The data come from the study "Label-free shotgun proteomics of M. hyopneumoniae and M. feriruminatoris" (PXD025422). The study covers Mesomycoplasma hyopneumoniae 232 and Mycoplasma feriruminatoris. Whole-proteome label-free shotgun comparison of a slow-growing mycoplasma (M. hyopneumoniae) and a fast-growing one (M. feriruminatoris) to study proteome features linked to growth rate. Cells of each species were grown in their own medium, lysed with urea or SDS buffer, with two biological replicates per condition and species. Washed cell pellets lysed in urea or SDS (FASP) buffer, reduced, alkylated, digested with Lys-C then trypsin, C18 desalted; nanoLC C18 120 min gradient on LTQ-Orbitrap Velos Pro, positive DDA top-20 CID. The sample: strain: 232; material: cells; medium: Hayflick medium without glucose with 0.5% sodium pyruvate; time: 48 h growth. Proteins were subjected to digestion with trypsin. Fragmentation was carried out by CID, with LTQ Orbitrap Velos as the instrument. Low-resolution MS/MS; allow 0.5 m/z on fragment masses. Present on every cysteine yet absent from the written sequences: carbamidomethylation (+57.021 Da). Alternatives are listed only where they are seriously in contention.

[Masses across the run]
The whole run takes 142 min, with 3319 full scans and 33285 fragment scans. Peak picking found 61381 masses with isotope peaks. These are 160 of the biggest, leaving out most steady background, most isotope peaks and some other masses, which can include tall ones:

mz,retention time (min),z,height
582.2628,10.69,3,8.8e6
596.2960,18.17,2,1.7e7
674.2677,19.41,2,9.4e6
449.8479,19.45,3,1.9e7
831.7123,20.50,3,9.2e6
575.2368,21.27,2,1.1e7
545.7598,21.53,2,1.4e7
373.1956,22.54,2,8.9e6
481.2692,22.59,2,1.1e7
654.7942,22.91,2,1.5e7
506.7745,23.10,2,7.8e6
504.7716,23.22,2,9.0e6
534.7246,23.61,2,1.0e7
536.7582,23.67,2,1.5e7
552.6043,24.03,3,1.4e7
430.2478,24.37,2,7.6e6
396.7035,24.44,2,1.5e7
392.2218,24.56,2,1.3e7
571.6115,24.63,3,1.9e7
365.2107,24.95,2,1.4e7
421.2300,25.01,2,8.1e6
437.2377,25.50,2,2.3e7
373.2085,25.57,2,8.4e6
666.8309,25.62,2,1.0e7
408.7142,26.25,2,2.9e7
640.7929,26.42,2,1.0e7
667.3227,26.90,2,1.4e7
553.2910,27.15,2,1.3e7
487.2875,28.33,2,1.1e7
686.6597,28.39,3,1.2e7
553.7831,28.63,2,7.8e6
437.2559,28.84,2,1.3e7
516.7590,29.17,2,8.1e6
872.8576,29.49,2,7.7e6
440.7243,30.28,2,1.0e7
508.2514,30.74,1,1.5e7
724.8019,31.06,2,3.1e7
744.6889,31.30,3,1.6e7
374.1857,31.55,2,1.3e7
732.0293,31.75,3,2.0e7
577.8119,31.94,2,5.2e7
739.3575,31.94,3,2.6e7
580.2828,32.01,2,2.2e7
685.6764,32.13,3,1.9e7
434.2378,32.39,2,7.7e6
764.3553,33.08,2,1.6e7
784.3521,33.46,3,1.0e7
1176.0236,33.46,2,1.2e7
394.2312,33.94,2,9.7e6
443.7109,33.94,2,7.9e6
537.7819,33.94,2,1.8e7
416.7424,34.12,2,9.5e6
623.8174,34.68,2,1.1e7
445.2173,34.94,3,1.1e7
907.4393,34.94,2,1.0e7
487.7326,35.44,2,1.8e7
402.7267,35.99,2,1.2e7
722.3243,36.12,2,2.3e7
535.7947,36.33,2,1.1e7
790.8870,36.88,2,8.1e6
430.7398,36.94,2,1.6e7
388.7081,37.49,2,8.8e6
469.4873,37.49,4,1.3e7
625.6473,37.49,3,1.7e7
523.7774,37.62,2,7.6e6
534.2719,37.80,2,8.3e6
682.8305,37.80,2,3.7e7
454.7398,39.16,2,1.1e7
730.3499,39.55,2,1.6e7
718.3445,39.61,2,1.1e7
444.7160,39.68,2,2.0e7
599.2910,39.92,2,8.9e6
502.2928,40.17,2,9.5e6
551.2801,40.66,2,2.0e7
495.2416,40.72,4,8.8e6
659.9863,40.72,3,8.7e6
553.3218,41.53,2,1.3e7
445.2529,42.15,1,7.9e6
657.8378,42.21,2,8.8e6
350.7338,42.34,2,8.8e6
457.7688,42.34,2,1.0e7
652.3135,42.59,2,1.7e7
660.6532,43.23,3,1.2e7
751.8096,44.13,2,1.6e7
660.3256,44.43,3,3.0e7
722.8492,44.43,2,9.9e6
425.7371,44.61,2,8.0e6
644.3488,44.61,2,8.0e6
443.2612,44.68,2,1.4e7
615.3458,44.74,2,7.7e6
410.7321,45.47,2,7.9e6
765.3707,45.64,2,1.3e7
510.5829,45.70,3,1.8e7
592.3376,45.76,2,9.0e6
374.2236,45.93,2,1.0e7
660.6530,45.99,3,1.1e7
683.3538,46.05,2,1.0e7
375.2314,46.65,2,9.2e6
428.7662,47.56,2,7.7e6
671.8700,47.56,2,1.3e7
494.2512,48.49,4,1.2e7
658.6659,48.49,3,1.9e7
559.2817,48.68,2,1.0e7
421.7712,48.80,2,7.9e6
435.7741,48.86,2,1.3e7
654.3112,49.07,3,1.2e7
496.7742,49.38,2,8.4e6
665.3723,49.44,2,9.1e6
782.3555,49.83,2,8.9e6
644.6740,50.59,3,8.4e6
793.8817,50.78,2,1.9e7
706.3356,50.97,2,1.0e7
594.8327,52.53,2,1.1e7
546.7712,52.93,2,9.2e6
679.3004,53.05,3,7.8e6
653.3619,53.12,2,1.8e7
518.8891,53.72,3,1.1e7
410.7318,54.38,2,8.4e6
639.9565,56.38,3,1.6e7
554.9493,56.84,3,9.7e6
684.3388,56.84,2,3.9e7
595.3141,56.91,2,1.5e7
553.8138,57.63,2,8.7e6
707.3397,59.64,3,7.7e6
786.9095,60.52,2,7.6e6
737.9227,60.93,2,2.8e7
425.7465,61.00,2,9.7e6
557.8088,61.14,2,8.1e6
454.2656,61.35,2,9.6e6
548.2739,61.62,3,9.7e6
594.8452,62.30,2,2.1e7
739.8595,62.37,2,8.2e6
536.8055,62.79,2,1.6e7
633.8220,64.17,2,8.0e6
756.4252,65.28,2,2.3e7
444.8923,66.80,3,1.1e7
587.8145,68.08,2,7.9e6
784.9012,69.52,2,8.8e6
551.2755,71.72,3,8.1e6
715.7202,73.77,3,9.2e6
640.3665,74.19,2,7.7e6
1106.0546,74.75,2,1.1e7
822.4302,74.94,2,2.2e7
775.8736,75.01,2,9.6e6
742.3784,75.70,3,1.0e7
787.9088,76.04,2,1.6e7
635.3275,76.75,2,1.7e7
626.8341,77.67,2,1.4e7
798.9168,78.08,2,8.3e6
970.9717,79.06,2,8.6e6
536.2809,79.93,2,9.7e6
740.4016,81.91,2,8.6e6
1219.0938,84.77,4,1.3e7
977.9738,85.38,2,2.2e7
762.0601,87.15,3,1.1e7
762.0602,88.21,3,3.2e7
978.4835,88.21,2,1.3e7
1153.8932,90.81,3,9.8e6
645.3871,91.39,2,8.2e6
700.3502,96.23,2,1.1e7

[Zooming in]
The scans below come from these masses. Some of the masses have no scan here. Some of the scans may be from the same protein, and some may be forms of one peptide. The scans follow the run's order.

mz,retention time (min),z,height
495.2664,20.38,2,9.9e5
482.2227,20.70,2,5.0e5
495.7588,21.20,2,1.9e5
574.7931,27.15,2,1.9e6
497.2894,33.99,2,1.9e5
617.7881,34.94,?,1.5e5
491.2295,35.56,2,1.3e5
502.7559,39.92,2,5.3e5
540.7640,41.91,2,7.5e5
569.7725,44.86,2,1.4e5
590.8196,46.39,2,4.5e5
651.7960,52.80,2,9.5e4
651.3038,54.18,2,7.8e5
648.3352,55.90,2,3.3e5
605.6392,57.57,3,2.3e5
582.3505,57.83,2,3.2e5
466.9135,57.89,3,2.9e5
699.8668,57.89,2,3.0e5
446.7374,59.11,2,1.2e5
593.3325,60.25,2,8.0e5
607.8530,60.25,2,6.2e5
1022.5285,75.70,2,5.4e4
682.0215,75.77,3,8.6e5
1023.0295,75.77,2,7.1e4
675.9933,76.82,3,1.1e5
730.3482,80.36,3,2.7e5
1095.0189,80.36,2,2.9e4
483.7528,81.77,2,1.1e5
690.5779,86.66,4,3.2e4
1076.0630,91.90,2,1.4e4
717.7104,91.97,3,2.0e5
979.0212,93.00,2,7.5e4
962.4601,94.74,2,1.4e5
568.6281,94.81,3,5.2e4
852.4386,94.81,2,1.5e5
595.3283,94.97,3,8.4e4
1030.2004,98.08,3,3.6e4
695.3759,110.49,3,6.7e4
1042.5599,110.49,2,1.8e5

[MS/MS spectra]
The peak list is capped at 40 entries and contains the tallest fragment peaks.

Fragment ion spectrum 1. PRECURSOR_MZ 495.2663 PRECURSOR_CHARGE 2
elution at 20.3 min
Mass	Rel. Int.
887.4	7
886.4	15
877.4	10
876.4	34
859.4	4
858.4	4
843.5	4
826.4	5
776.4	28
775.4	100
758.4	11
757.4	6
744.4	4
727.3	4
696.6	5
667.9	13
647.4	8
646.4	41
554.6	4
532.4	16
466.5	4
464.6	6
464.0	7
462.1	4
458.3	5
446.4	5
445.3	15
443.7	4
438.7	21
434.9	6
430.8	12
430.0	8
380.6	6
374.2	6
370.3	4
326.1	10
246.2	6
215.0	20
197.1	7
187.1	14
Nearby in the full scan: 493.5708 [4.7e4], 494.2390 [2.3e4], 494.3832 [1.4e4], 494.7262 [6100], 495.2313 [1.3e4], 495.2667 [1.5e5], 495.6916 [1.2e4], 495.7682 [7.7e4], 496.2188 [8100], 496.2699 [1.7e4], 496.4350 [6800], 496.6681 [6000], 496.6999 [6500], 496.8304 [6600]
First choice: ITENSAQVK - 99%
Marked peaks: a2 (187.1), b2-H2O (197.1), b2 (215.0), y2 (246.2), b3-H2O (326.1), y3 (374.2), y8(2+) (438.7), y4 (445.3), y4+i (446.4), b4 (458.3), y5 (532.4), y6 (646.4), y6+i (647.4), b7-NH3 (727.3), b7 (744.4), y7-H2O (757.4), y7-NH3 (758.4), y7 (775.4), y7+i (776.4), b8-NH3 (826.4), b8 (843.5), y8-H2O (858.4), y8-NH3 (859.4), y8 (876.4), y8+i (877.4)

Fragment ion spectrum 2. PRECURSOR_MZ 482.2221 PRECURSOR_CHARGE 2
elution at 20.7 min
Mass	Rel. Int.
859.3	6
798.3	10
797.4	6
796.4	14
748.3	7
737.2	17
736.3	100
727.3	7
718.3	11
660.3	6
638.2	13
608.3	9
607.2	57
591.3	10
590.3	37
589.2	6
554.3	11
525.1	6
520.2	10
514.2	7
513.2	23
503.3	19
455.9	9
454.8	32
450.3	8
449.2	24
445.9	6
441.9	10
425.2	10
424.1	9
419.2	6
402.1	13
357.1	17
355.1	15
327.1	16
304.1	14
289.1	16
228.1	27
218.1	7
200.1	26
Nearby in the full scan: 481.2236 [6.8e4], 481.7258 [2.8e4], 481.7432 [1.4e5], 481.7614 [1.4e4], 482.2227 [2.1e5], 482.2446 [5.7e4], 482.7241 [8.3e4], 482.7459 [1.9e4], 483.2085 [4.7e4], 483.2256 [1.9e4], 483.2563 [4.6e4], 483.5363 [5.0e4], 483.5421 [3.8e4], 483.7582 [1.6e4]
First choice: NLESTDER - 99%
Marked peaks: a2 (200.1), b2 (228.1), y2 (304.1), b3 (357.1), y3-NH3 (402.1), y3 (419.2), y7(2+) (425.2), y4 (520.2), y5-H2O (589.2), y5 (607.2), y5+i (608.3), b6 (660.3), y6-H2O (718.3), y6 (736.3), y6+i (737.2)

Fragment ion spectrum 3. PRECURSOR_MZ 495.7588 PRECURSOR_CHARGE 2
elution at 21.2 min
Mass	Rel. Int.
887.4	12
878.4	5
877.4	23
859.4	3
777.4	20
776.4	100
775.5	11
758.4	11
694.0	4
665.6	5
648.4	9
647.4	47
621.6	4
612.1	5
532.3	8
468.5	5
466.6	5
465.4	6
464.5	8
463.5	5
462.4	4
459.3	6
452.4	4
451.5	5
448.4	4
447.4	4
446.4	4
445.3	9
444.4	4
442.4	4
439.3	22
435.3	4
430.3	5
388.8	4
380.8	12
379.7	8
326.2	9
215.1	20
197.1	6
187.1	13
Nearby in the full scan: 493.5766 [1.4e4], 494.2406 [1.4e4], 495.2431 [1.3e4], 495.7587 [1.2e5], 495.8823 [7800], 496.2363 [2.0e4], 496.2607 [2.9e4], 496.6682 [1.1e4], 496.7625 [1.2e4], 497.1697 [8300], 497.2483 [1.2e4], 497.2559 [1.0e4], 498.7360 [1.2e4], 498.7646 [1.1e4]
Against scan 1, the neutral mass is about 0.99 Da heavier. Recurring here: scan 1's b2, y4 and y5.
First choice: ITEN(+0.98)SAQVK - 99%
Marked peaks: a2 (187.1), b2-H2O (197.1), b2 (215.1), b3-H2O (326.2), y7(2+) (388.8), y8(2+) (439.3), y4 (445.3), y4+i (446.4), b4 (459.3), y5 (532.3), y6 (647.4), y6+i (648.4), y7-H2O (758.4), y7 (776.4), y7+i (777.4), y8-H2O (859.4), y8 (877.4), y8+i (878.4)

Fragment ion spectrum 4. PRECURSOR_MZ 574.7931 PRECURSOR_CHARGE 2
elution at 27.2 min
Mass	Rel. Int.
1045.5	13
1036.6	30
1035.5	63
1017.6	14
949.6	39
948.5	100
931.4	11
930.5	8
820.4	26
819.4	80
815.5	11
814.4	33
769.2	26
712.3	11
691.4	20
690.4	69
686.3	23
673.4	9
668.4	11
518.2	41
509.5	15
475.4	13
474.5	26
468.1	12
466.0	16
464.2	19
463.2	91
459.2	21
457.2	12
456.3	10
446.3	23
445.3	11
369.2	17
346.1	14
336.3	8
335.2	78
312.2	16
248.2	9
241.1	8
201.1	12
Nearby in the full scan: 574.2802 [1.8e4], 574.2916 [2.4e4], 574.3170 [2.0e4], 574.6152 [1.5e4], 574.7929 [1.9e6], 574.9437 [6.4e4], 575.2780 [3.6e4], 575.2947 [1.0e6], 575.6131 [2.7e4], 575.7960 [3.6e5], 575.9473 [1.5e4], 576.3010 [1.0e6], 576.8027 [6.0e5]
First choice: ISEEQVQSTK - 99%
Marked peaks: b2 (201.1), y2 (248.2), b3-H2O (312.2), y3 (335.2), y4-H2O (445.3), y4-NH3 (446.3), b4 (459.2), y4 (463.2), y4+i (464.2), y9(2+) (518.2), b6-H2O (668.4), b6 (686.3), y6 (690.4), y6+i (691.4), b7 (814.4), b7+i (815.5), y7 (819.4), y7+i (820.4), y8-NH3 (931.4), y8 (948.5), y8+i (949.6), y9 (1035.5), y9+i (1036.6)

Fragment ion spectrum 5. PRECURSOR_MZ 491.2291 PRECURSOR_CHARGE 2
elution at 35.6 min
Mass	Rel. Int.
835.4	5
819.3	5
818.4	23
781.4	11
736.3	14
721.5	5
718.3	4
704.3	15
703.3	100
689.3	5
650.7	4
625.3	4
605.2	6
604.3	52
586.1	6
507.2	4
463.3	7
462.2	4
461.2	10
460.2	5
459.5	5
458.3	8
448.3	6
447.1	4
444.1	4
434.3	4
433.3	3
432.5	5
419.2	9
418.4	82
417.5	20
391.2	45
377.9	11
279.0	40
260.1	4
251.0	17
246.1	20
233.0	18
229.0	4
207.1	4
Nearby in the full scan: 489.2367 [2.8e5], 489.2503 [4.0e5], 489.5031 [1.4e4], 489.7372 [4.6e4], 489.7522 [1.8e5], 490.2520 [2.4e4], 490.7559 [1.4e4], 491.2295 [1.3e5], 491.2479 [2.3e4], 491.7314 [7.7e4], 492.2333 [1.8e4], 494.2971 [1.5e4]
First choice: YDVENDVK - 99%
Marked peaks: y2 (246.1), a2 (251.0), b2 (279.0), y4-NH3 (458.3), b4 (507.2), y5 (604.3), y5+i (605.2), y6 (703.3), y6+i (704.3), b6-H2O (718.3), b6 (736.3), y7 (818.4), y7+i (819.3), b7 (835.4)

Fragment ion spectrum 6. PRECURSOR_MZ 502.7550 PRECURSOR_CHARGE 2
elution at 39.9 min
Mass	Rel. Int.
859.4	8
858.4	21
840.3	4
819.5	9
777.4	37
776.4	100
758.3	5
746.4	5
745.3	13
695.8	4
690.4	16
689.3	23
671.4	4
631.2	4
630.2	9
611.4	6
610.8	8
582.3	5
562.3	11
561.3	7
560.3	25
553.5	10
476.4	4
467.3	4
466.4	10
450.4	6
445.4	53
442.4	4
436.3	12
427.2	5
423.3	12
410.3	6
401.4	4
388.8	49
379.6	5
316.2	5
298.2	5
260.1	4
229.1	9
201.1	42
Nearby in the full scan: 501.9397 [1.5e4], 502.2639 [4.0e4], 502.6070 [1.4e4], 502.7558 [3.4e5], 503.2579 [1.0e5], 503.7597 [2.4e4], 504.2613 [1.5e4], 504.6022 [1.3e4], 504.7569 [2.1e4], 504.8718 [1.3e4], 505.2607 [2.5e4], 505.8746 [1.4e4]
First choice: DLSEHYIK - 99%
Marked peaks: a2 (201.1), b2 (229.1), y2 (260.1), b3-H2O (298.2), b3 (316.2), y6(2+) (388.8), y3 (423.3), b4-H2O (427.2), y7-H2O(2+) (436.3), y7(2+) (445.4), y4 (560.3), y4+i (561.3), b5 (582.3), y5-H2O (671.4), y5 (689.3), b6 (745.3), b6+i (746.4), y6-H2O (758.3), y6 (776.4), y6+i (777.4), b7-H2O (840.3), b7 (858.4), b7+i (859.4)

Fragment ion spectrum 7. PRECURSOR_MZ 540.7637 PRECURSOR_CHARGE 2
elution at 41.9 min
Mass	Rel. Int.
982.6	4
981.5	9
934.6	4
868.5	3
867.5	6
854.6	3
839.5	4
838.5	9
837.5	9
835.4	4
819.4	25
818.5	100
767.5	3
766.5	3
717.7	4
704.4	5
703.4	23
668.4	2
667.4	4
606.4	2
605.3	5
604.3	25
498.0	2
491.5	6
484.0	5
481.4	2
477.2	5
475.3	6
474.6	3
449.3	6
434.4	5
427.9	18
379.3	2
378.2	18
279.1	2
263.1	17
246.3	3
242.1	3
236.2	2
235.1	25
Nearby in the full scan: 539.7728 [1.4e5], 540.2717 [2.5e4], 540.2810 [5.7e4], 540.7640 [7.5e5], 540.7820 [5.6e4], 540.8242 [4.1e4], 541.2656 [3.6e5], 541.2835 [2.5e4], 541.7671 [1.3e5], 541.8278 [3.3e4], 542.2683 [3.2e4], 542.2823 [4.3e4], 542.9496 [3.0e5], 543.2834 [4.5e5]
Relative to scan 5, the neutral mass is about 99.07 Da heavier. Shared peaks include that scan's y2, y5, y6 and y7. Shifted by that mass: scan 5's b2 to 378.2 (b3 here), b6 to 835.4 (b7 here), b7 to 934.6 (b8 here).
First choice: VYDVENDVK - 99%
Marked peaks: a2 (235.1), y2 (246.3), b2 (263.1), b3 (378.2), b3+i (379.3), a4 (449.3), y4 (475.3), b4 (477.2), y5 (604.3), y5+i (605.3), y6 (703.4), y6+i (704.4), y7 (818.5), y7+i (819.4), b7 (835.4), b8 (934.6), y8 (981.5), y8+i (982.6)

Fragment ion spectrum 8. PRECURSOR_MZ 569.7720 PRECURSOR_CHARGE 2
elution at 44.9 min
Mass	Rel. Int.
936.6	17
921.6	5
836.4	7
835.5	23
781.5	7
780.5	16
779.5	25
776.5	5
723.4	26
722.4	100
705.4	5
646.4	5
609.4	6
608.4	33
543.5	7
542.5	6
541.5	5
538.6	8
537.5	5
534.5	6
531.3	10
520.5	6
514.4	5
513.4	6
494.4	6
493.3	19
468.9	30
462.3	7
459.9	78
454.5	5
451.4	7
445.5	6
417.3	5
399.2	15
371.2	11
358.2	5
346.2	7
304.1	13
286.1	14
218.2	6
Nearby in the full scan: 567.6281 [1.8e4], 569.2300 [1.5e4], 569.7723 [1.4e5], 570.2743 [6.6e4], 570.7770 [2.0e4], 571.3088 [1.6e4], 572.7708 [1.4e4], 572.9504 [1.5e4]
First choice: SDTLNDFQAK - 99%
Marked peaks: y2 (218.2), b3-H2O (286.1), b3 (304.1), y3 (346.2), b4-H2O (399.2), b4 (417.3), y8-H2O(2+) (459.9), y8(2+) (468.9), y4 (493.3), y4+i (494.4), b5-H2O (513.4), b5 (531.3), y5 (608.4), y5+i (609.4), b6 (646.4), y6-NH3 (705.4), y6 (722.4), y6+i (723.4), b7-NH3 (776.5), y7 (835.5), y7+i (836.4), b8 (921.6), y8 (936.6)

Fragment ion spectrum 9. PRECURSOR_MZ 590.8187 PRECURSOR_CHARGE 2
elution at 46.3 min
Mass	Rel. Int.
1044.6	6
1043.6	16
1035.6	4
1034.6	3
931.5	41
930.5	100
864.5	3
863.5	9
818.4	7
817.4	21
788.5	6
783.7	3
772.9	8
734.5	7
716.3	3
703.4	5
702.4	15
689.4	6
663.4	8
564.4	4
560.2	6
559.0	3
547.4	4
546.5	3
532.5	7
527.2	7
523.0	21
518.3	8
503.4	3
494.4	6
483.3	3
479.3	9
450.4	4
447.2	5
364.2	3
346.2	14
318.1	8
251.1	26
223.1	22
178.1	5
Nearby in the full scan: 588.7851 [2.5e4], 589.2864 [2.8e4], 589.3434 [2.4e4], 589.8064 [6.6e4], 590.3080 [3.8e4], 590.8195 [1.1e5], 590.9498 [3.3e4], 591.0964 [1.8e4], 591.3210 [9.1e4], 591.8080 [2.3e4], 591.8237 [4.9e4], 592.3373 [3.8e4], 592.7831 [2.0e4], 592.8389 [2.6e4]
First choice: HILDLAAEGNK - 99%
Marked peaks: a2 (223.1), b2 (251.1), y3 (318.1), b3-H2O (346.2), b3 (364.2), y4 (447.2), b4 (479.3), y5 (518.3), a5 (564.4), b6 (663.4), y7 (702.4), y7+i (703.4), b7 (734.5), y8 (817.4), y8+i (818.4), b8 (863.5), b8+i (864.5), y9 (930.5), y9+i (931.5), b10 (1034.6), y10 (1043.6), y10+i (1044.6)

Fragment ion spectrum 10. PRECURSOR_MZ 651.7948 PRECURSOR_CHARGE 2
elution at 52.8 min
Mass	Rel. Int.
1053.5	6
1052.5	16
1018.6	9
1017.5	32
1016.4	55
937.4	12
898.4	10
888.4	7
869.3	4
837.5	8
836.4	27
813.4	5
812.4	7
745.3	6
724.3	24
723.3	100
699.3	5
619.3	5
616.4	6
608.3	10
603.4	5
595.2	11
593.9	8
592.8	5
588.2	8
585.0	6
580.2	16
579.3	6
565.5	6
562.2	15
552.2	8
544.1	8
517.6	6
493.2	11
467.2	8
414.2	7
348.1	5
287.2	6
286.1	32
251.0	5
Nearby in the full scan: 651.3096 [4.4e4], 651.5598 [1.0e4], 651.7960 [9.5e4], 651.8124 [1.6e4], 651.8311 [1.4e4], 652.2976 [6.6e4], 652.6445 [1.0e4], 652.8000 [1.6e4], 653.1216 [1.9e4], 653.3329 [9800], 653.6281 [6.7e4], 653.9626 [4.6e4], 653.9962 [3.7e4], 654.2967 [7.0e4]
First choice: YSDTLN(+0.98)DFQAK - 98%
Marked peaks: b2 (251.0), b3-H2O (348.1), b4 (467.2), y4 (493.2), a5 (552.2), b5-H2O (562.2), b5 (580.2), y5 (608.3), y6 (723.3), y6+i (724.3), y7 (836.4), y7+i (837.5), y8 (937.4), y9 (1052.5), y9+i (1053.5)

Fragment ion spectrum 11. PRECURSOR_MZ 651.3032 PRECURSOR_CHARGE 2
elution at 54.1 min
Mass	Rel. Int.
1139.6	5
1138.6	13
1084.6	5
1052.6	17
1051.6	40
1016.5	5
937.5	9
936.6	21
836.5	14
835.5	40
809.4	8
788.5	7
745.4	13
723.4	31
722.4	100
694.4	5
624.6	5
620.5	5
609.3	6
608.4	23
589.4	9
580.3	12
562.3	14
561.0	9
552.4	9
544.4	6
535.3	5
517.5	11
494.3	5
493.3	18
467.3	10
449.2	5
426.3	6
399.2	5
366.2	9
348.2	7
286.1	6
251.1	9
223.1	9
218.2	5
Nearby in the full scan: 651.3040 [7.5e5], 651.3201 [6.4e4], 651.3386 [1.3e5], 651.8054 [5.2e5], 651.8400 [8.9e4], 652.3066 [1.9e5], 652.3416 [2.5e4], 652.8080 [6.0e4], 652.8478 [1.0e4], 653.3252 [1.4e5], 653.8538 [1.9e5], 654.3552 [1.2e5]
Against scan 10, this peptide measures about 0.98 Da lighter. The peaks in common include scan 10's b2, b4, b5, y4 and y5.
First choice: YSDTLNDFQAK - 99%
Marked peaks: y2 (218.2), a2 (223.1), b2 (251.1), b3-H2O (348.2), b3 (366.2), b4-H2O (449.2), b4 (467.3), y4 (493.3), y4+i (494.3), y9-H2O(2+) (517.5), a5 (552.4), y10-H2O(2+) (561.0), b5-H2O (562.3), b5 (580.3), y5 (608.4), y5+i (609.3), b6 (694.4), y6 (722.4), y6+i (723.4), b7 (809.4), y7 (835.5), y7+i (836.5), y8 (936.6), y8+i (937.5), y9 (1051.6), y9+i (1052.6), b9 (1084.6), y10 (1138.6), y10+i (1139.6)

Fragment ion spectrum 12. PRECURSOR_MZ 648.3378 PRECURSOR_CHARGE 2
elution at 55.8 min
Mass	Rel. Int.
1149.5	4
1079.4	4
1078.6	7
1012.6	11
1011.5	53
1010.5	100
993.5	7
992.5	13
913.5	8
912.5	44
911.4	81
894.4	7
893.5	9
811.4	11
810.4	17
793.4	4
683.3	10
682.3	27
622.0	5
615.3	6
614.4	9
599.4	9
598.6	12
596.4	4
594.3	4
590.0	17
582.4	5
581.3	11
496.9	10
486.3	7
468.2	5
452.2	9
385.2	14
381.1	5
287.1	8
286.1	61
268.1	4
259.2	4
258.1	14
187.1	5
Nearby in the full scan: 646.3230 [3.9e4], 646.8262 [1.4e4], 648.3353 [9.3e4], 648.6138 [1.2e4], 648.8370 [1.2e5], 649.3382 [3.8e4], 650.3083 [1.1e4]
First choice: VWVTQTEAYAK - 99%
Marked peaks: a2 (258.1), b2-H2O (268.1), b2 (286.1), y3 (381.1), b3 (385.2), y4 (452.2), b4-H2O (468.2), b4 (486.3), y9-H2O(2+) (496.9), y5 (581.3), y5+i (582.4), y10-H2O(2+) (590.0), b5-H2O (596.4), b5 (614.4), y6 (682.3), y6+i (683.3), y7-NH3 (793.4), y7 (810.4), y7+i (811.4), y8-H2O (893.5), y8 (911.4), y8+i (912.5), y9-H2O (992.5), y9 (1010.5), y9+i (1011.5), b9 (1078.6), b9+i (1079.4), b10 (1149.5)

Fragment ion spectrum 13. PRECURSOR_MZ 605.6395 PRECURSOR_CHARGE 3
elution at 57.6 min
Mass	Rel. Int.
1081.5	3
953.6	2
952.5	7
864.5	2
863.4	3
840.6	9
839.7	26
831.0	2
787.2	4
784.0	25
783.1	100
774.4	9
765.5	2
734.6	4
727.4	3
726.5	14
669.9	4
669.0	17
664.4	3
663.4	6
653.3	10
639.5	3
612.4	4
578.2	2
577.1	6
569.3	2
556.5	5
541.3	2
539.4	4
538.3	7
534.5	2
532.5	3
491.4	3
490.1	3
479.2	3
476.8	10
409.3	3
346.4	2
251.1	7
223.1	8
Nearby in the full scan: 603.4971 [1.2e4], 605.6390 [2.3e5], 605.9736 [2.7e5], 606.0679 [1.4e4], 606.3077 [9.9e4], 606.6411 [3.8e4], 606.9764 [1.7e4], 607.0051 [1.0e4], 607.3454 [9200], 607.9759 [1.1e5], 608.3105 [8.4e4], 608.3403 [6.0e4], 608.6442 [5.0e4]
Compared with scan 9, this peptide measures about 634.27 Da heavier. Recurring here: scan 9's b2, b4, b6, b7 and b8. Shifted by that mass: that scan's y3 to 952.5 (y8 here), y4 to 1081.5 (y9 here).
First choice: HILDLAAEGNKDEFSR - 99%
Marked peaks: a2 (223.1), b2 (251.1), b3-H2O (346.4), y3 (409.3), y8(2+) (476.8), b4 (479.2), y4 (538.3), y9(2+) (541.3), y11(2+) (612.4), b12(2+) (639.5), y5 (653.3), b6 (663.4), b6+i (664.4), y12(2+) (669.0), y13(2+) (726.5), b7 (734.6), y14(2+) (783.1), y15(2+) (839.7), b8 (863.4), b8+i (864.5), y8 (952.5), y8+i (953.6), y9 (1081.5)

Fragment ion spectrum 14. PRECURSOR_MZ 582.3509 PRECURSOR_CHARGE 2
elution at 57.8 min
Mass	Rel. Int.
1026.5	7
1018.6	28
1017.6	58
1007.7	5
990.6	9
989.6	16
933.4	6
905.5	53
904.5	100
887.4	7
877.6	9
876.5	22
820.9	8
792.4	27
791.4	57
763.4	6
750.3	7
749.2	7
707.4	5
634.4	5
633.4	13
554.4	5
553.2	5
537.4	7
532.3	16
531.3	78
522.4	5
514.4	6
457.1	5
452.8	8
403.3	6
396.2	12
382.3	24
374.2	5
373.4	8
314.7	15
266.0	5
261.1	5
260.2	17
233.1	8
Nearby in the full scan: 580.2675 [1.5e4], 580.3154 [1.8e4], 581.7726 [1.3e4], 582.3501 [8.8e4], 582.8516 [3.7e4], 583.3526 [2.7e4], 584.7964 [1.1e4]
First choice: RVFQPYIIK - 95%
Marked peaks: y2 (260.2), b5(2+) (314.7), y3 (373.4), b6(2+) (396.2), b3 (403.3), b7(2+) (452.8), b4-NH3 (514.4), b4 (531.3), b4+i (532.3), y5 (633.4), y5+i (634.4), a6 (763.4), b6 (791.4), b6+i (792.4), a7 (876.5), b7-NH3 (887.4), b7 (904.5), b7+i (905.5), a8 or y8-H2O (989.6), y8 (1007.7), b8 (1017.6), b8+i (1018.6)

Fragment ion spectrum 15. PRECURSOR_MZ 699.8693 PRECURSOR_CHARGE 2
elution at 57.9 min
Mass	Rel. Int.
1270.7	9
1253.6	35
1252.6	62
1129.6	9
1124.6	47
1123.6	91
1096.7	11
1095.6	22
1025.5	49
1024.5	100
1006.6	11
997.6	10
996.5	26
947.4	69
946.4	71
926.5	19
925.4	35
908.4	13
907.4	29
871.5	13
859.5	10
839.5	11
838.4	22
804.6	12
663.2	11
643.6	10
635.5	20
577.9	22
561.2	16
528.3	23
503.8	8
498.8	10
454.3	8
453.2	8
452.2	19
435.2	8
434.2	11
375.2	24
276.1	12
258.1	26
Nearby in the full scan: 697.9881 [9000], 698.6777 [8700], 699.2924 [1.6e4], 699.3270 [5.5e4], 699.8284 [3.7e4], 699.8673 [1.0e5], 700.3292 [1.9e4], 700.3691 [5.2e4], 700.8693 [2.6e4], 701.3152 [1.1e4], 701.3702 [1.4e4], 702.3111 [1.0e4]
First choice: IREEYFSVVEK - 99%
Marked peaks: y2-H2O (258.1), y2 (276.1), y3 (375.2), b7-H2O(2+) (454.3), b8-H2O(2+) (503.8), b4 (528.3), y10(2+) (643.6), b6 (838.4), b6+i (839.5), y7 (871.5), b7-H2O (907.4), b7 (925.4), b7+i (926.5), a8 (996.5), b8-H2O (1006.6), b8 (1024.5), b8+i (1025.5), a9 (1095.6), b9 (1123.6), b9+i (1124.6), y9 (1129.6), b10 (1252.6), b10+i (1253.6)

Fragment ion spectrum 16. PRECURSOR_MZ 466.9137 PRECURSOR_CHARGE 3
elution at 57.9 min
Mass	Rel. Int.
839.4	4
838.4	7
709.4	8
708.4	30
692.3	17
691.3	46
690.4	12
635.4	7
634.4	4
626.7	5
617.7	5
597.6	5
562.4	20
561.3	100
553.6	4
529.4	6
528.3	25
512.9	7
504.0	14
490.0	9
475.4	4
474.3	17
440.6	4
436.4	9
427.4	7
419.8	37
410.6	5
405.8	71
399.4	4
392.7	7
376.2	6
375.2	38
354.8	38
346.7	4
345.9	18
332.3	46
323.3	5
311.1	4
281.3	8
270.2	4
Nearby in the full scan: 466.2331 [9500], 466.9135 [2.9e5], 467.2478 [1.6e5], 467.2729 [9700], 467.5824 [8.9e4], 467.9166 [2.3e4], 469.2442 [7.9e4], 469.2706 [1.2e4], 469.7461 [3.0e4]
Same neutral mass as scan 15, in a different charge state and at about the same time. Shared peaks include that scan's b4, b6 and y3.
First choice: IREEYFSVVEK - 99%
Marked peaks: b2 (270.2), y5(2+) (281.3), y6-H2O(2+) or b5(2+) (345.9), y6(2+) (354.8), y3 (375.2), y3+i (376.2), b3 (399.4), b6(2+) (419.8), y7(2+) (436.4), y4 (474.3), y4+i (475.4), b8-H2O(2+) (504.0), b8(2+) (512.9), b4 (528.3), b4+i (529.4), y5 (561.3), y6-H2O (690.4), b5 (691.3), b5+i (692.3), y6 (708.4), y6+i (709.4), b6 (838.4), b6+i (839.4)

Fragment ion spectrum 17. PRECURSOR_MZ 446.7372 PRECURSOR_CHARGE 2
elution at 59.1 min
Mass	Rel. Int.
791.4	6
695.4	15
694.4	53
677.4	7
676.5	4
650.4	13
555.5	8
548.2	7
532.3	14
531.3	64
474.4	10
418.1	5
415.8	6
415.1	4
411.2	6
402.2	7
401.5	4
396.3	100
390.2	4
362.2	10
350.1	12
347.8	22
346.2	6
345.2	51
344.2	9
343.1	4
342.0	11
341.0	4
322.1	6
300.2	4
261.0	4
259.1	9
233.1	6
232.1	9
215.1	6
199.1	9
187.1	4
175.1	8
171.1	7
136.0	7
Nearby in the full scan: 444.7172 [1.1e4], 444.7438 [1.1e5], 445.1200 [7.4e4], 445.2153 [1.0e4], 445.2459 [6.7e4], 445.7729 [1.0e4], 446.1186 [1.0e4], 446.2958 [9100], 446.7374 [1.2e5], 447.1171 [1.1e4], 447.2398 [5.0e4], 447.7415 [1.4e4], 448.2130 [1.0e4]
First choice: TPYWIGR - 99%
Marked peaks: immonium Y (136.0), a2 (171.1), y1 (175.1), b2 (199.1), y2-NH3 (215.1), y2 (232.1), b3-H2O (344.2), y3 (345.2), y5(2+) (347.8), b3 (362.2), y6(2+) (396.3), y4 (531.3), y4+i (532.3), b4 (548.2), y5-NH3 (677.4), y5 (694.4), y5+i (695.4), y6 (791.4)

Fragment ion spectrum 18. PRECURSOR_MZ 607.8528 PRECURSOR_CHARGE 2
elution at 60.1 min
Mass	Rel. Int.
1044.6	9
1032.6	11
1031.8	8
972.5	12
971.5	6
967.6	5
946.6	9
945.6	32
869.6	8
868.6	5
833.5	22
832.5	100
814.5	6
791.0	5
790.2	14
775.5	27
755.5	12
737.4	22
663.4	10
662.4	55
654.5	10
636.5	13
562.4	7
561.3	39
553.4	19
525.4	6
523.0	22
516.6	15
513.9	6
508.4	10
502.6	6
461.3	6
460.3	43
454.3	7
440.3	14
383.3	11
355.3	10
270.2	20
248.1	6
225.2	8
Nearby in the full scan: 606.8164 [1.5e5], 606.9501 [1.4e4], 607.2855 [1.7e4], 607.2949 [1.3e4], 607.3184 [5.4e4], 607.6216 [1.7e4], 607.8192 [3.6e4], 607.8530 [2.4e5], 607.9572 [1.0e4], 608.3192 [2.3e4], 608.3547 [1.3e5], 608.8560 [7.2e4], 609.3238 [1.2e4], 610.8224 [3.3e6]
First choice: VAVIGLTTPDTK - 99%
Marked peaks: y2 (248.1), b3 (270.2), a4 (355.3), b4 (383.3), b5 (440.3), y4 (460.3), y4+i (461.3), y10-H2O(2+) (513.9), y10(2+) (523.0), a6 (525.4), b6 (553.4), y5 (561.3), y5+i (562.4), b7-H2O (636.5), b7 (654.5), y6 (662.4), y6+i (663.4), b8-H2O (737.4), b8 (755.5), y7 (775.5), y8-H2O (814.5), y8 (832.5), y8+i (833.5), y9 (945.6), y9+i (946.6), b10 (967.6), y10 (1044.6)

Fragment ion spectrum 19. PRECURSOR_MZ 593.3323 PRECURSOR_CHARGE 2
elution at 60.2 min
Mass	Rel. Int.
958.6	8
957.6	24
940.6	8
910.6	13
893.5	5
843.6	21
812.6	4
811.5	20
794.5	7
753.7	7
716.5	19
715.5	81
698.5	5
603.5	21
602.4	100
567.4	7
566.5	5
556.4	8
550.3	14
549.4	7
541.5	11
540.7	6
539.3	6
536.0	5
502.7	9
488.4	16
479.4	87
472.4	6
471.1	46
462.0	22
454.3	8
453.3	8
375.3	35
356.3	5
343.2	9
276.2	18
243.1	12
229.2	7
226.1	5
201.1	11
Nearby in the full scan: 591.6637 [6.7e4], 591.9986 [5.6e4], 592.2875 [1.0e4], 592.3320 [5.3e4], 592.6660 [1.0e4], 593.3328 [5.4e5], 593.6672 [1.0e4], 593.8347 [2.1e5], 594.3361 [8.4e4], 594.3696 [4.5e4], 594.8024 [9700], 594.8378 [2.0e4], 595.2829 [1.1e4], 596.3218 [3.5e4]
First choice: DINQINIVTR - 99%
Marked peaks: a2 (201.1), b2 (229.2), y2 (276.2), b3 (343.2), y3 (375.3), b4-H2O (453.3), b4-NH3 (454.3), b4 (471.1), y8(2+) (479.4), y4 (488.4), y9(2+) (536.0), a5 (556.4), b5-H2O (566.5), b5-NH3 (567.4), y5 (602.4), y5+i (603.5), y6 (715.5), y6+i (716.5), b7-NH3 (794.5), b7 (811.5), b7+i (812.6), y7 (843.6), b8-NH3 (893.5), b8 (910.6), y8-NH3 (940.6), y8 (957.6), y8+i (958.6)

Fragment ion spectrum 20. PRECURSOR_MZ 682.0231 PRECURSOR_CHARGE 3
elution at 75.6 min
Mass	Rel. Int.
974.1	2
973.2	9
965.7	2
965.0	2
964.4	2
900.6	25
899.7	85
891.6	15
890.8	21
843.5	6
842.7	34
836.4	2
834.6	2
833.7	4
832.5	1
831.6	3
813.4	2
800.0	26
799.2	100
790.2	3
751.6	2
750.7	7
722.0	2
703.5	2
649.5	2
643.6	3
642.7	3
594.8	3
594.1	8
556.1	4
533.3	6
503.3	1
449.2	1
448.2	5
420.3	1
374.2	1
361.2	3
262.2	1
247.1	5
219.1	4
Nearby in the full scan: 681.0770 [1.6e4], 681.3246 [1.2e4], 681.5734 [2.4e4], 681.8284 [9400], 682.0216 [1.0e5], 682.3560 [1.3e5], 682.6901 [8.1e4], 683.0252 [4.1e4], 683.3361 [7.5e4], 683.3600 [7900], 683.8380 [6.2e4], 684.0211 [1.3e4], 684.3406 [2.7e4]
First choice: VFNSPGVFEHVQSIEINK - 99%
Marked peaks: a2 (219.1), b2 (247.1), b3 (361.2), y3 (374.2), b4 (448.2), b4+i (449.2), y4 (503.3), y16-H2O(3+) (594.1), y6 (703.5), y12(2+) (722.0), y13(2+) (750.7), y14(2+) (799.2), y15(2+) (842.7), y16-H2O(2+) or y16-NH3(2+) (890.8), y16(2+) (899.7), y17(2+) (973.2)

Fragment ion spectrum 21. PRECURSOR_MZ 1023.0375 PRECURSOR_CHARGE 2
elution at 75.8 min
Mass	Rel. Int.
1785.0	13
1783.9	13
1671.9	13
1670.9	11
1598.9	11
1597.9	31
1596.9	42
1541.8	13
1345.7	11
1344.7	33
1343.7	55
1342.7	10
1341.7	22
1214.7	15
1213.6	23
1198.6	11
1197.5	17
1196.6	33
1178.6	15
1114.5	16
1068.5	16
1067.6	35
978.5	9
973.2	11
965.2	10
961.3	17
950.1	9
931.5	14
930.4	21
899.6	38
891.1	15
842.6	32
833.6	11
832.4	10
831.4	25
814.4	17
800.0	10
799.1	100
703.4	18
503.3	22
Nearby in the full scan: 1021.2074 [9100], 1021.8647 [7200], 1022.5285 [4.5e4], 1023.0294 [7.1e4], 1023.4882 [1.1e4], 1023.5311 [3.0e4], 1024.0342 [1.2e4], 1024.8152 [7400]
First choice: VFNSPGVFEHVQSIEINK isolated at M+1 - 95%
Marked peaks: y4 (503.3), y6 (703.4), y14(2+) (799.1), y7-NH3 (814.4), b8-NH3 or y7 (831.4), y15-H2O(2+) (833.6), y15(2+) (842.6), y16(2+) (899.6), y17(2+) (973.2), y9 (1067.6), y9+i (1068.5), b10 (1114.5), y10-H2O (1178.6), y10 (1196.6), y10+i (1197.5), b11 (1213.6), b11+i (1214.7), b12 (1341.7), b12+i (1342.7), y11 (1343.7), y11+i (1344.7), b14 (1541.8), y14 (1596.9), y14+i (1597.9), b15 (1670.9), b15+i (1671.9), b16 (1783.9), b16+i (1785.0)

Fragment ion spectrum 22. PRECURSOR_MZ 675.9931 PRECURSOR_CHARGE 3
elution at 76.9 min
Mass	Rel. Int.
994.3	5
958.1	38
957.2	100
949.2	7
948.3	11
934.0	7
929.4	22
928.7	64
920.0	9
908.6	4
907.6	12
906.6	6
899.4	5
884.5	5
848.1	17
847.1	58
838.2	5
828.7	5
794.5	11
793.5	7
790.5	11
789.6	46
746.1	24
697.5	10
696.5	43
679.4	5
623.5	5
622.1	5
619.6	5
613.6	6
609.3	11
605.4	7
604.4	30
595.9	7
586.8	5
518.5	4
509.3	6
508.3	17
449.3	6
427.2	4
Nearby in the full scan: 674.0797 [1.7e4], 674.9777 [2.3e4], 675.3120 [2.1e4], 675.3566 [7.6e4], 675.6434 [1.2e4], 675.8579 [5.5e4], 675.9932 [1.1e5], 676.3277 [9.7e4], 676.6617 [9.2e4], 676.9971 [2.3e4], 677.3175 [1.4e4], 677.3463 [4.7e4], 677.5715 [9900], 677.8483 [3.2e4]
First choice: IGYDSVAIGNHEFDYGIR - 99%
Marked peaks: b4 (449.3), y4 (508.3), y4+i (509.3), y10(2+) (604.4), y5 (623.5), y12(2+) (696.5), y13(2+) (746.1), y14(2+) (789.6), y15(2+) (847.1), y7 (899.4), y16(2+) (928.7), y17(2+) (957.2)

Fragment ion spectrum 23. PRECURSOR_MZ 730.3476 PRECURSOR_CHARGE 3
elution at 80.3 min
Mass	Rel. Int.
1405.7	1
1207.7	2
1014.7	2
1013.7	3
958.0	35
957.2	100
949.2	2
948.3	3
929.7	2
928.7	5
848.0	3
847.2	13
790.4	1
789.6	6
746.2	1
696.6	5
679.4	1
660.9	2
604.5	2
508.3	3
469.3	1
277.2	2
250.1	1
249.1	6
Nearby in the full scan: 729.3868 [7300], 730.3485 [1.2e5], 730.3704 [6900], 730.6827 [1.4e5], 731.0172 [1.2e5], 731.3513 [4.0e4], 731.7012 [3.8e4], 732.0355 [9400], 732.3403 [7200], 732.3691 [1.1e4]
Compared with scan 22, this peptide measures about 163.06 Da heavier. Recurring here: scan 22's y4, y12(2+), y14(2+), y15(2+), y16(2+) and y17(2+).
First choice: YIGYDSVAIGNHEFDYGIR - 99%
Marked peaks: b2 (277.2), y4 (508.3), y12(2+) (696.6), y14(2+) (789.6), y15(2+) (847.2), y16(2+) (928.7), y17(2+) (957.2), y18(2+) (1013.7)

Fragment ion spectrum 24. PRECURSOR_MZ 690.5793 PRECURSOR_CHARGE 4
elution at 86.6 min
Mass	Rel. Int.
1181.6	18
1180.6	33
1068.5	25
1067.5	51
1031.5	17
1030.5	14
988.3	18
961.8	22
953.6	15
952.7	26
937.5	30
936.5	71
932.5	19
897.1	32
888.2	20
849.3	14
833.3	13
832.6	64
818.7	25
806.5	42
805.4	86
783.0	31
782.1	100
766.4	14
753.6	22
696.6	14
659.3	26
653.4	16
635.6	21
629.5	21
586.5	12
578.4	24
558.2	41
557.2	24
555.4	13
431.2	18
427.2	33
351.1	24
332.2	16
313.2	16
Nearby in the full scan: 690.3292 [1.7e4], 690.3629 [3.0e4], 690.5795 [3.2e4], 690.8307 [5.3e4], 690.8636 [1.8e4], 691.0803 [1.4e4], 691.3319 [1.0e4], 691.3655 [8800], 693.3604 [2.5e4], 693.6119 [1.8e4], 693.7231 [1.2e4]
First choice: WTSDYLAEETGNGLDLVIDGHSHTK isolated at M+1 - 75% or WTSDYLAEETGN(+0.98)GLDLVIDGHSHTK - 10%
A deamidated peptide is hard to tell from a heavier isotope of the unmodified one.
Marked peaks for the leading candidate: y16(3+) (555.4), b5 (653.4), y13(2+) (696.6), y14(2+) (753.6), b6 (766.4), y15(2+) (782.1), y16(2+) (832.6), y17(2+) (897.1), y18(2+) (961.8)

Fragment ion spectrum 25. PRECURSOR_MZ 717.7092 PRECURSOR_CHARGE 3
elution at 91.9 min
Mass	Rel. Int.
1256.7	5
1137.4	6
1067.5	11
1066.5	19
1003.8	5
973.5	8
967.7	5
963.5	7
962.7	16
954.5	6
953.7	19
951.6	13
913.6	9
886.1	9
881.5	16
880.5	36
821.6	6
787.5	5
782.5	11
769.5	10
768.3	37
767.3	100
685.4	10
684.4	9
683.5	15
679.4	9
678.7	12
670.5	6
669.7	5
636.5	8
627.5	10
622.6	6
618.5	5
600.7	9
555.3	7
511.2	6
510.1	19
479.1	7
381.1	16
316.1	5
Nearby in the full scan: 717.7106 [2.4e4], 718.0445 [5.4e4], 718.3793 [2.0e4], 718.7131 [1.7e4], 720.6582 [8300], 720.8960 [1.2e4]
First choice: VKPTSLGVMTADAIAWEYAK - 99%
Marked peaks: y3 (381.1), y4 (510.1), y4+i (511.2), b12(2+) (600.7), b13-H2O(2+) (627.5), b13(2+) (636.5), b7 (683.5), b7+i (684.4), y12(2+) (685.4), y6 (767.3), y6+i (768.3), b8 (782.5), b16(2+) (821.6), y7 (880.5), y7+i (881.5), b17(2+) (886.1), b9 (913.6), y8 (951.6), y18-H2O(2+) (953.7), y18(2+) (962.7), b18(2+) (967.7), y9 (1066.5), y9+i (1067.5), y10 (1137.4)

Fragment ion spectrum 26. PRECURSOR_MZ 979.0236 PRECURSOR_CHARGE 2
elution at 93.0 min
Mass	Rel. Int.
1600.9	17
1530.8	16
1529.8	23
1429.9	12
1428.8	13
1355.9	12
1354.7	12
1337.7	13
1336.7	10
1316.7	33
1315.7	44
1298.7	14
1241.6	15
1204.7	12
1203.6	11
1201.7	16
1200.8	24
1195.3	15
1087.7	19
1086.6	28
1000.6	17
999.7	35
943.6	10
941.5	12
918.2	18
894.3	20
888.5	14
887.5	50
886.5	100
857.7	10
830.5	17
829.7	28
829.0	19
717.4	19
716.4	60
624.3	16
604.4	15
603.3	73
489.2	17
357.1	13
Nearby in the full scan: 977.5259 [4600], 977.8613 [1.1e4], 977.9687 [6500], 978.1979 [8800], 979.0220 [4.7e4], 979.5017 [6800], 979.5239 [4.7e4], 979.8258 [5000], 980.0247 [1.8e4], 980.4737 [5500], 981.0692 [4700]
First choice: NEIATLDNSLGLINGGSLR - 99%
Marked peaks: b3 (357.1), y5 (489.2), y6 (603.3), y6+i (604.4), b6-H2O (624.3), y7 (716.4), y7+i (717.4), y17(2+) (857.7), y9 (886.5), y9+i (887.5), b9-NH3 (941.5), y10 (999.7), y10+i (1000.6), y11 (1086.6), y11+i (1087.7), y12 (1200.8), y12+i (1201.7), b12 (1241.6), y13-NH3 (1298.7), y13 (1315.7), y13+i (1316.7), b13-H2O (1336.7), b13-NH3 (1337.7), b13 (1354.7), b13+i (1355.9), y14 (1428.8), y14+i (1429.9), y15 (1529.8), y15+i (1530.8), y16 (1600.9)

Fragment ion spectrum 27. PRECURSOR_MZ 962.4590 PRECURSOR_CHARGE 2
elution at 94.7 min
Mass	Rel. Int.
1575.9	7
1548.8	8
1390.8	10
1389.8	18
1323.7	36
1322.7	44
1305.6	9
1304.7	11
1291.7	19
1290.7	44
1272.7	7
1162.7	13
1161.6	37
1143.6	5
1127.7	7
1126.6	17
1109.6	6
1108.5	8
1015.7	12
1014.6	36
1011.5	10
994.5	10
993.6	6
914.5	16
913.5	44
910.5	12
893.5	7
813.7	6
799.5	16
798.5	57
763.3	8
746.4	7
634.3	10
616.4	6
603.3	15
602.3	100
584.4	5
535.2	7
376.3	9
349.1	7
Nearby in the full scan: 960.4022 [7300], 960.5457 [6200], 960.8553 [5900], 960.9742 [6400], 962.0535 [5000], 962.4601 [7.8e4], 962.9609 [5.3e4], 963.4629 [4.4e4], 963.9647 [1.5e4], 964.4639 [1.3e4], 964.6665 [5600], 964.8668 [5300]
First choice: NSFWVEFTDPVPETQK - 99%
Marked peaks: b3 (349.1), y3 (376.3), b4 (535.2), y5-H2O (584.4), y5 (602.3), y5+i (603.3), b5-H2O (616.4), b5 (634.3), b6-NH3 (746.4), b6 (763.3), y7 (798.5), y7+i (799.5), b7-NH3 (893.5), b7 (910.5), y8 (913.5), y8+i (914.5), b8-H2O (993.6), b8-NH3 (994.5), b8 (1011.5), y9 (1014.6), y9+i (1015.7), b9-H2O (1108.5), b9 (1126.6), b9+i (1127.7), y10-H2O (1143.6), y10 (1161.6), y10+i (1162.7), y11-H2O (1272.7), y11 (1290.7), y11+i (1291.7), b11-H2O (1304.7), b11 (1322.7), b11+i (1323.7), y12 (1389.8), y12+i (1390.8), b13 (1548.8), y13 (1575.9)

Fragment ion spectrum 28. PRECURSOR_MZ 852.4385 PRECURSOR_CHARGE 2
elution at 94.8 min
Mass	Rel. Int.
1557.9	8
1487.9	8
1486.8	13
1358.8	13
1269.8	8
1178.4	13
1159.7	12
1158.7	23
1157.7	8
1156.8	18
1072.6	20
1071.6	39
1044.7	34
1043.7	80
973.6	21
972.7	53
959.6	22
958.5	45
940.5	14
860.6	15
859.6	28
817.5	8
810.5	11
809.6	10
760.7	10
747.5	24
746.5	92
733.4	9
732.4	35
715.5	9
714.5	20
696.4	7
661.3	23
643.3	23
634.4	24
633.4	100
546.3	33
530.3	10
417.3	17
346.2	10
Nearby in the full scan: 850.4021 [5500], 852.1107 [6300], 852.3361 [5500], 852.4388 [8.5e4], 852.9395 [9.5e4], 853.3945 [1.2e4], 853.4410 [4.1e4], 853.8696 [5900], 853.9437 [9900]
First choice: SDTDEIAIIISEAQAK - 99%
Marked peaks: y3 (346.2), y4 (417.3), b5-H2O (530.3), y5 (546.3), y6 (633.4), y6+i (634.4), b6-H2O (643.3), b6 (661.3), b7-H2O (714.5), b7-H2O+i (715.5), b7 (732.4), b7+i (733.4), y7 (746.5), y7+i (747.5), a8 (817.5), y8 (859.6), y8+i (860.6), b9-H2O (940.5), b9 (958.5), b9+i (959.6), y9 (972.7), y9+i (973.6), y10 (1043.7), y10+i (1044.7), b10 (1071.6), b10+i (1072.6), y11 (1156.8), y11+i (1157.7), b11 (1158.7), b11+i (1159.7), b12-H2O (1269.8), b13 (1358.8), b14 (1486.8), b14+i (1487.9), b15 (1557.9)

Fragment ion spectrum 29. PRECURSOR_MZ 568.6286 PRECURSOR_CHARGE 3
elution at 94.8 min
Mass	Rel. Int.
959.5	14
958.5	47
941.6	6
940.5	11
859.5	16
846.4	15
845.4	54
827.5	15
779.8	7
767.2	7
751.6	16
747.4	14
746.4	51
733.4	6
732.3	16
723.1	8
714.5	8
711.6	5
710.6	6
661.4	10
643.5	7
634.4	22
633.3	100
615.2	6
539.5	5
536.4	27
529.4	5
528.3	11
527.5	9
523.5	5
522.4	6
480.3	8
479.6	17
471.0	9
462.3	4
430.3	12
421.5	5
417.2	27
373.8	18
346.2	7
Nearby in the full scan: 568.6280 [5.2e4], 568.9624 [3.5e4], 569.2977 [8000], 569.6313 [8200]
The same neutral mass as scan 28, in a different charge state and at about the same time. The peaks in common include scan 28's b6, b7, b9, y3, y4, y6, y7 and y8.
First choice: SDTDEIAIIISEAQAK - 99%
Marked peaks: y3 (346.2), y7(2+) (373.8), y4 (417.2), y8(2+) (430.3), b9(2+) (479.6), y10(2+) (522.4), b10-H2O(2+) (527.5), y5-H2O (528.3), b10(2+) (536.4), y6-H2O (615.2), y6 (633.3), y6+i (634.4), y12(2+) (643.5), b6 (661.4), b7 (732.3), b7+i (733.4), y7 (746.4), y7+i (747.4), y14(2+) (751.6), b8 (845.4), b8+i (846.4), y8 (859.5), b9-H2O (940.5), b9-H2O+i (941.6), b9 (958.5), b9+i (959.5)

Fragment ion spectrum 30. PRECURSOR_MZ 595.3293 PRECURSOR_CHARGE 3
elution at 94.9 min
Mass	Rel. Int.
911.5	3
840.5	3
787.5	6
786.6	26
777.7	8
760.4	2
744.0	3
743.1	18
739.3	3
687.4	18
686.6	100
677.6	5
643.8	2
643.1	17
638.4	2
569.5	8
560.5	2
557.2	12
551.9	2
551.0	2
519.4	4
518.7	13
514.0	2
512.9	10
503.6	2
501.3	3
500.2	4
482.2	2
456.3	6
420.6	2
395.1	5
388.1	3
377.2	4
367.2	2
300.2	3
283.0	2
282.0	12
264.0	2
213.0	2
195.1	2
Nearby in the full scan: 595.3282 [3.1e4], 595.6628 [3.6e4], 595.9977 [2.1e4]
First choice: DPSISFIIATTHLGVGR - 99%
Marked peaks: b3-H2O (282.0), b3 (300.2), y4 (388.1), b4-H2O (395.1), y8(2+) (420.6), y9(2+) (456.3), b5-H2O (482.2), b5 (500.2), y10(2+) (512.9), y15-H2O(3+) (518.7), y16(3+) (557.2), y11(2+) (569.5), y6 (638.4), y12(2+) (643.1), y13(2+) (686.6), y7 (739.3), y14(2+) (743.1), y15(2+) (786.6), y8 (840.5), y9 (911.5)

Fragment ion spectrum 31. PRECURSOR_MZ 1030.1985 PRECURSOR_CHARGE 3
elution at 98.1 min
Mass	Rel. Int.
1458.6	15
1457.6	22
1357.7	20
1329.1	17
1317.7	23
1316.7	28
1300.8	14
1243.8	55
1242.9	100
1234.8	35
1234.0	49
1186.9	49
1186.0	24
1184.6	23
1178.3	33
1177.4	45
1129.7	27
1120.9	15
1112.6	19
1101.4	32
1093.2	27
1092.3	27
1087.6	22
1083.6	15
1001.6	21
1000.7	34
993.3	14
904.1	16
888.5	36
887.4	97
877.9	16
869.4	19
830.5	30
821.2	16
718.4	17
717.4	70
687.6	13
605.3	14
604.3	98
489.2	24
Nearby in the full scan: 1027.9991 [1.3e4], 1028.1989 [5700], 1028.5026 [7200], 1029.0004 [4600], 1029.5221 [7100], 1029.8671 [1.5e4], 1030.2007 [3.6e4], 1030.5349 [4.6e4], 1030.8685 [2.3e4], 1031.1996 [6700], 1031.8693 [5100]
First choice: ISEEQVQSTKN(+0.98)EIATLDNSLGLIN(+0.98)GGSLR - 25% or ISEEQVQSTKNEIATLDN(+0.98)SLGLIN(+0.98)GGSLR - 20% or ISEEQ(+0.98)VQSTKNEIATLDNSLGLIN(+0.98)GGSLR - 15% or ISEEQVQSTKNEIATLDNSLGLIN(+0.98)GGSLR isolated at M+1 - 10% or something else - 30%
Marked peaks for the leading candidate: y5 (489.2), y6 (604.3), y6+i (605.3), y7 (717.4), y7+i (718.4), y8 (830.5), y9-H2O (869.4), y25(3+) or b16-H2O(2+) (877.9), y9 (887.4), y9+i (888.5), y10 (1000.7), y11 (1087.6), b20(2+) (1101.4), b10-H2O (1112.6), y12-NH3 (1184.6), b22(2+) (1186.9), b23(2+) or y24-H2O(2+) (1242.9), b24(2+) (1300.8), y13 (1316.7), y13+i (1317.7), b25(2+) (1329.1), b26(2+) or b12-NH3 (1357.7), b28(2+) (1457.6)

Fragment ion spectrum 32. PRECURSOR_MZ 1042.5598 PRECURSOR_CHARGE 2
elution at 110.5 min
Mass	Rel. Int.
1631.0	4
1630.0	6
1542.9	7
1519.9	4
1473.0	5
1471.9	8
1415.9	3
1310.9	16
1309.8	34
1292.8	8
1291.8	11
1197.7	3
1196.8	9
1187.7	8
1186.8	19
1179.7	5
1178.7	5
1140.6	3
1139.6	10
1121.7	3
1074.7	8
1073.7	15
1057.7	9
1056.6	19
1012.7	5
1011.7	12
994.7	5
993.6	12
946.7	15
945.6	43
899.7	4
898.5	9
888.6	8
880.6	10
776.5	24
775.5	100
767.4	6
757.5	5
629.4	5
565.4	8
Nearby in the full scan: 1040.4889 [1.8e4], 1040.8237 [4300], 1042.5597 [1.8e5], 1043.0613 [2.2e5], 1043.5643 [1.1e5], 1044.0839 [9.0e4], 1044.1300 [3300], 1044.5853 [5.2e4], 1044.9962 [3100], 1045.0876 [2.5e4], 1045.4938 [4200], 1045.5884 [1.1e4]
First choice: DLLLSAGDLIQGLPLSDTDK - 90%
Marked peaks: y5 (565.4), b8-H2O (767.4), y7 (775.5), y7+i (776.5), b9-H2O (880.6), y8 (888.6), b9 (898.5), b9+i (899.7), y9 (945.6), y9+i (946.7), b10-H2O (993.6), b10-H2O+i (994.7), b10 (1011.7), b10+i (1012.7), y10-NH3 (1056.6), y10-NH3+i (1057.7), y10 (1073.7), y10+i (1074.7), b11-H2O (1121.7), b11 (1139.6), b11+i (1140.6), b12-H2O (1178.7), y11 (1186.8), y11+i (1187.7), b12 (1196.8), b12+i (1197.7), b13-H2O (1291.8), b13 (1309.8), b13+i (1310.9), y14 (1471.9), y14+i (1473.0), b15 (1519.9), y15 (1542.9), y16 (1630.0), y16+i (1631.0)

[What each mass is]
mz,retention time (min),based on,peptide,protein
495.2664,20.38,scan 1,ITENSAQVK,ushA
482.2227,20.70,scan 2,NLESTDER,ushA
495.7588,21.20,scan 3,ITEN(+0.98)SAQVK,ushA
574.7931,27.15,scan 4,ISEEQVQSTK,ushA
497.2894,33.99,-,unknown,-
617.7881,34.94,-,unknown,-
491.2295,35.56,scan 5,YDVENDVK,ushA
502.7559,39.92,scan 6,DLSEHYIK,ushA
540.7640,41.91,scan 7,VYDVENDVK,ushA
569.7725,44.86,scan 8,SDTLNDFQAK,ushA
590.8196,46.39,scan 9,HILDLAAEGNK,ushA
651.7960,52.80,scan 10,YSDTLN(+0.98)DFQAK,ushA
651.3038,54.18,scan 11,YSDTLNDFQAK,ushA
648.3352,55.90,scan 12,VWVTQTEAYAK,ushA
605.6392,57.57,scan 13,HILDLAAEGNKDEFSR,ushA
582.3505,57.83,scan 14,RVFQPYIIK,ushA
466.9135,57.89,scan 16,IREEYFSVVEK,ushA
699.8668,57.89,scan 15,IREEYFSVVEK,ushA
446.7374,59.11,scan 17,TPYWIGR,ushA
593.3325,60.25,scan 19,DINQINIVTR,ushA
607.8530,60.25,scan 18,VAVIGLTTPDTK,ushA
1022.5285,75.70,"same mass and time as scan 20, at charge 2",VFNSPGVFEHVQSIEINK,ushA
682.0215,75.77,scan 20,VFNSPGVFEHVQSIEINK,ushA
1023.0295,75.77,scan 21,VFNSPGVFEHVQSIEINK isolated at M+1,ushA
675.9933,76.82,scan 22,IGYDSVAIGNHEFDYGIR,ushA
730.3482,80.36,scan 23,YIGYDSVAIGNHEFDYGIR,ushA
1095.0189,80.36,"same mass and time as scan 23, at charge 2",YIGYDSVAIGNHEFDYGIR,ushA
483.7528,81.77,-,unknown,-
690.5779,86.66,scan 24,WTSDYLAEETGNGLDLVIDGHSHTK isolated at M+1 (uncertain),ushA
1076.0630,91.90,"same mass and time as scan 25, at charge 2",VKPTSLGVMTADAIAWEYAK,ushA
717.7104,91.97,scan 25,VKPTSLGVMTADAIAWEYAK,ushA
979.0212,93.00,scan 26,NEIATLDNSLGLINGGSLR,ushA
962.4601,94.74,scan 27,NSFWVEFTDPVPETQK,ushA
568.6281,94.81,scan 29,SDTDEIAIIISEAQAK,ushA
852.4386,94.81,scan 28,SDTDEIAIIISEAQAK,ushA
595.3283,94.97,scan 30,DPSISFIIATTHLGVGR,ushA
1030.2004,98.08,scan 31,ISEEQVQSTKN(+0.98)EIATLDNSLGLIN(+0.98)GGSLR (only a guess),"ushA, if the peptide is right"
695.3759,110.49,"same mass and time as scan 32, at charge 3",DLLLSAGDLIQGLPLSDTDK,ushA
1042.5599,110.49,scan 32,DLLLSAGDLIQGLPLSDTDK,ushA

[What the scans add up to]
- Scans 1, 2, 3, 4, 5, 6, 7, 8, 9, 10, 11, 12, 13, 14, 15, 16, 17, 18, 19, 20, 21, 22, 23, 24, 25, 26, 27, 28, 29, 30 and 32: 26 peptides of 5'-nucleotidase (ushA, Q5ZZQ6, Mesomycoplasma hyopneumoniae). These scans cover residues 41-49, 55-76, 87-102, 169-188, 198-232, 253-260, 272-280, 288-299, 306-321, 330-346, 351-375, 387-397, 422-439 and 444-526 of its 714 residues. Scan 31 may belong here too.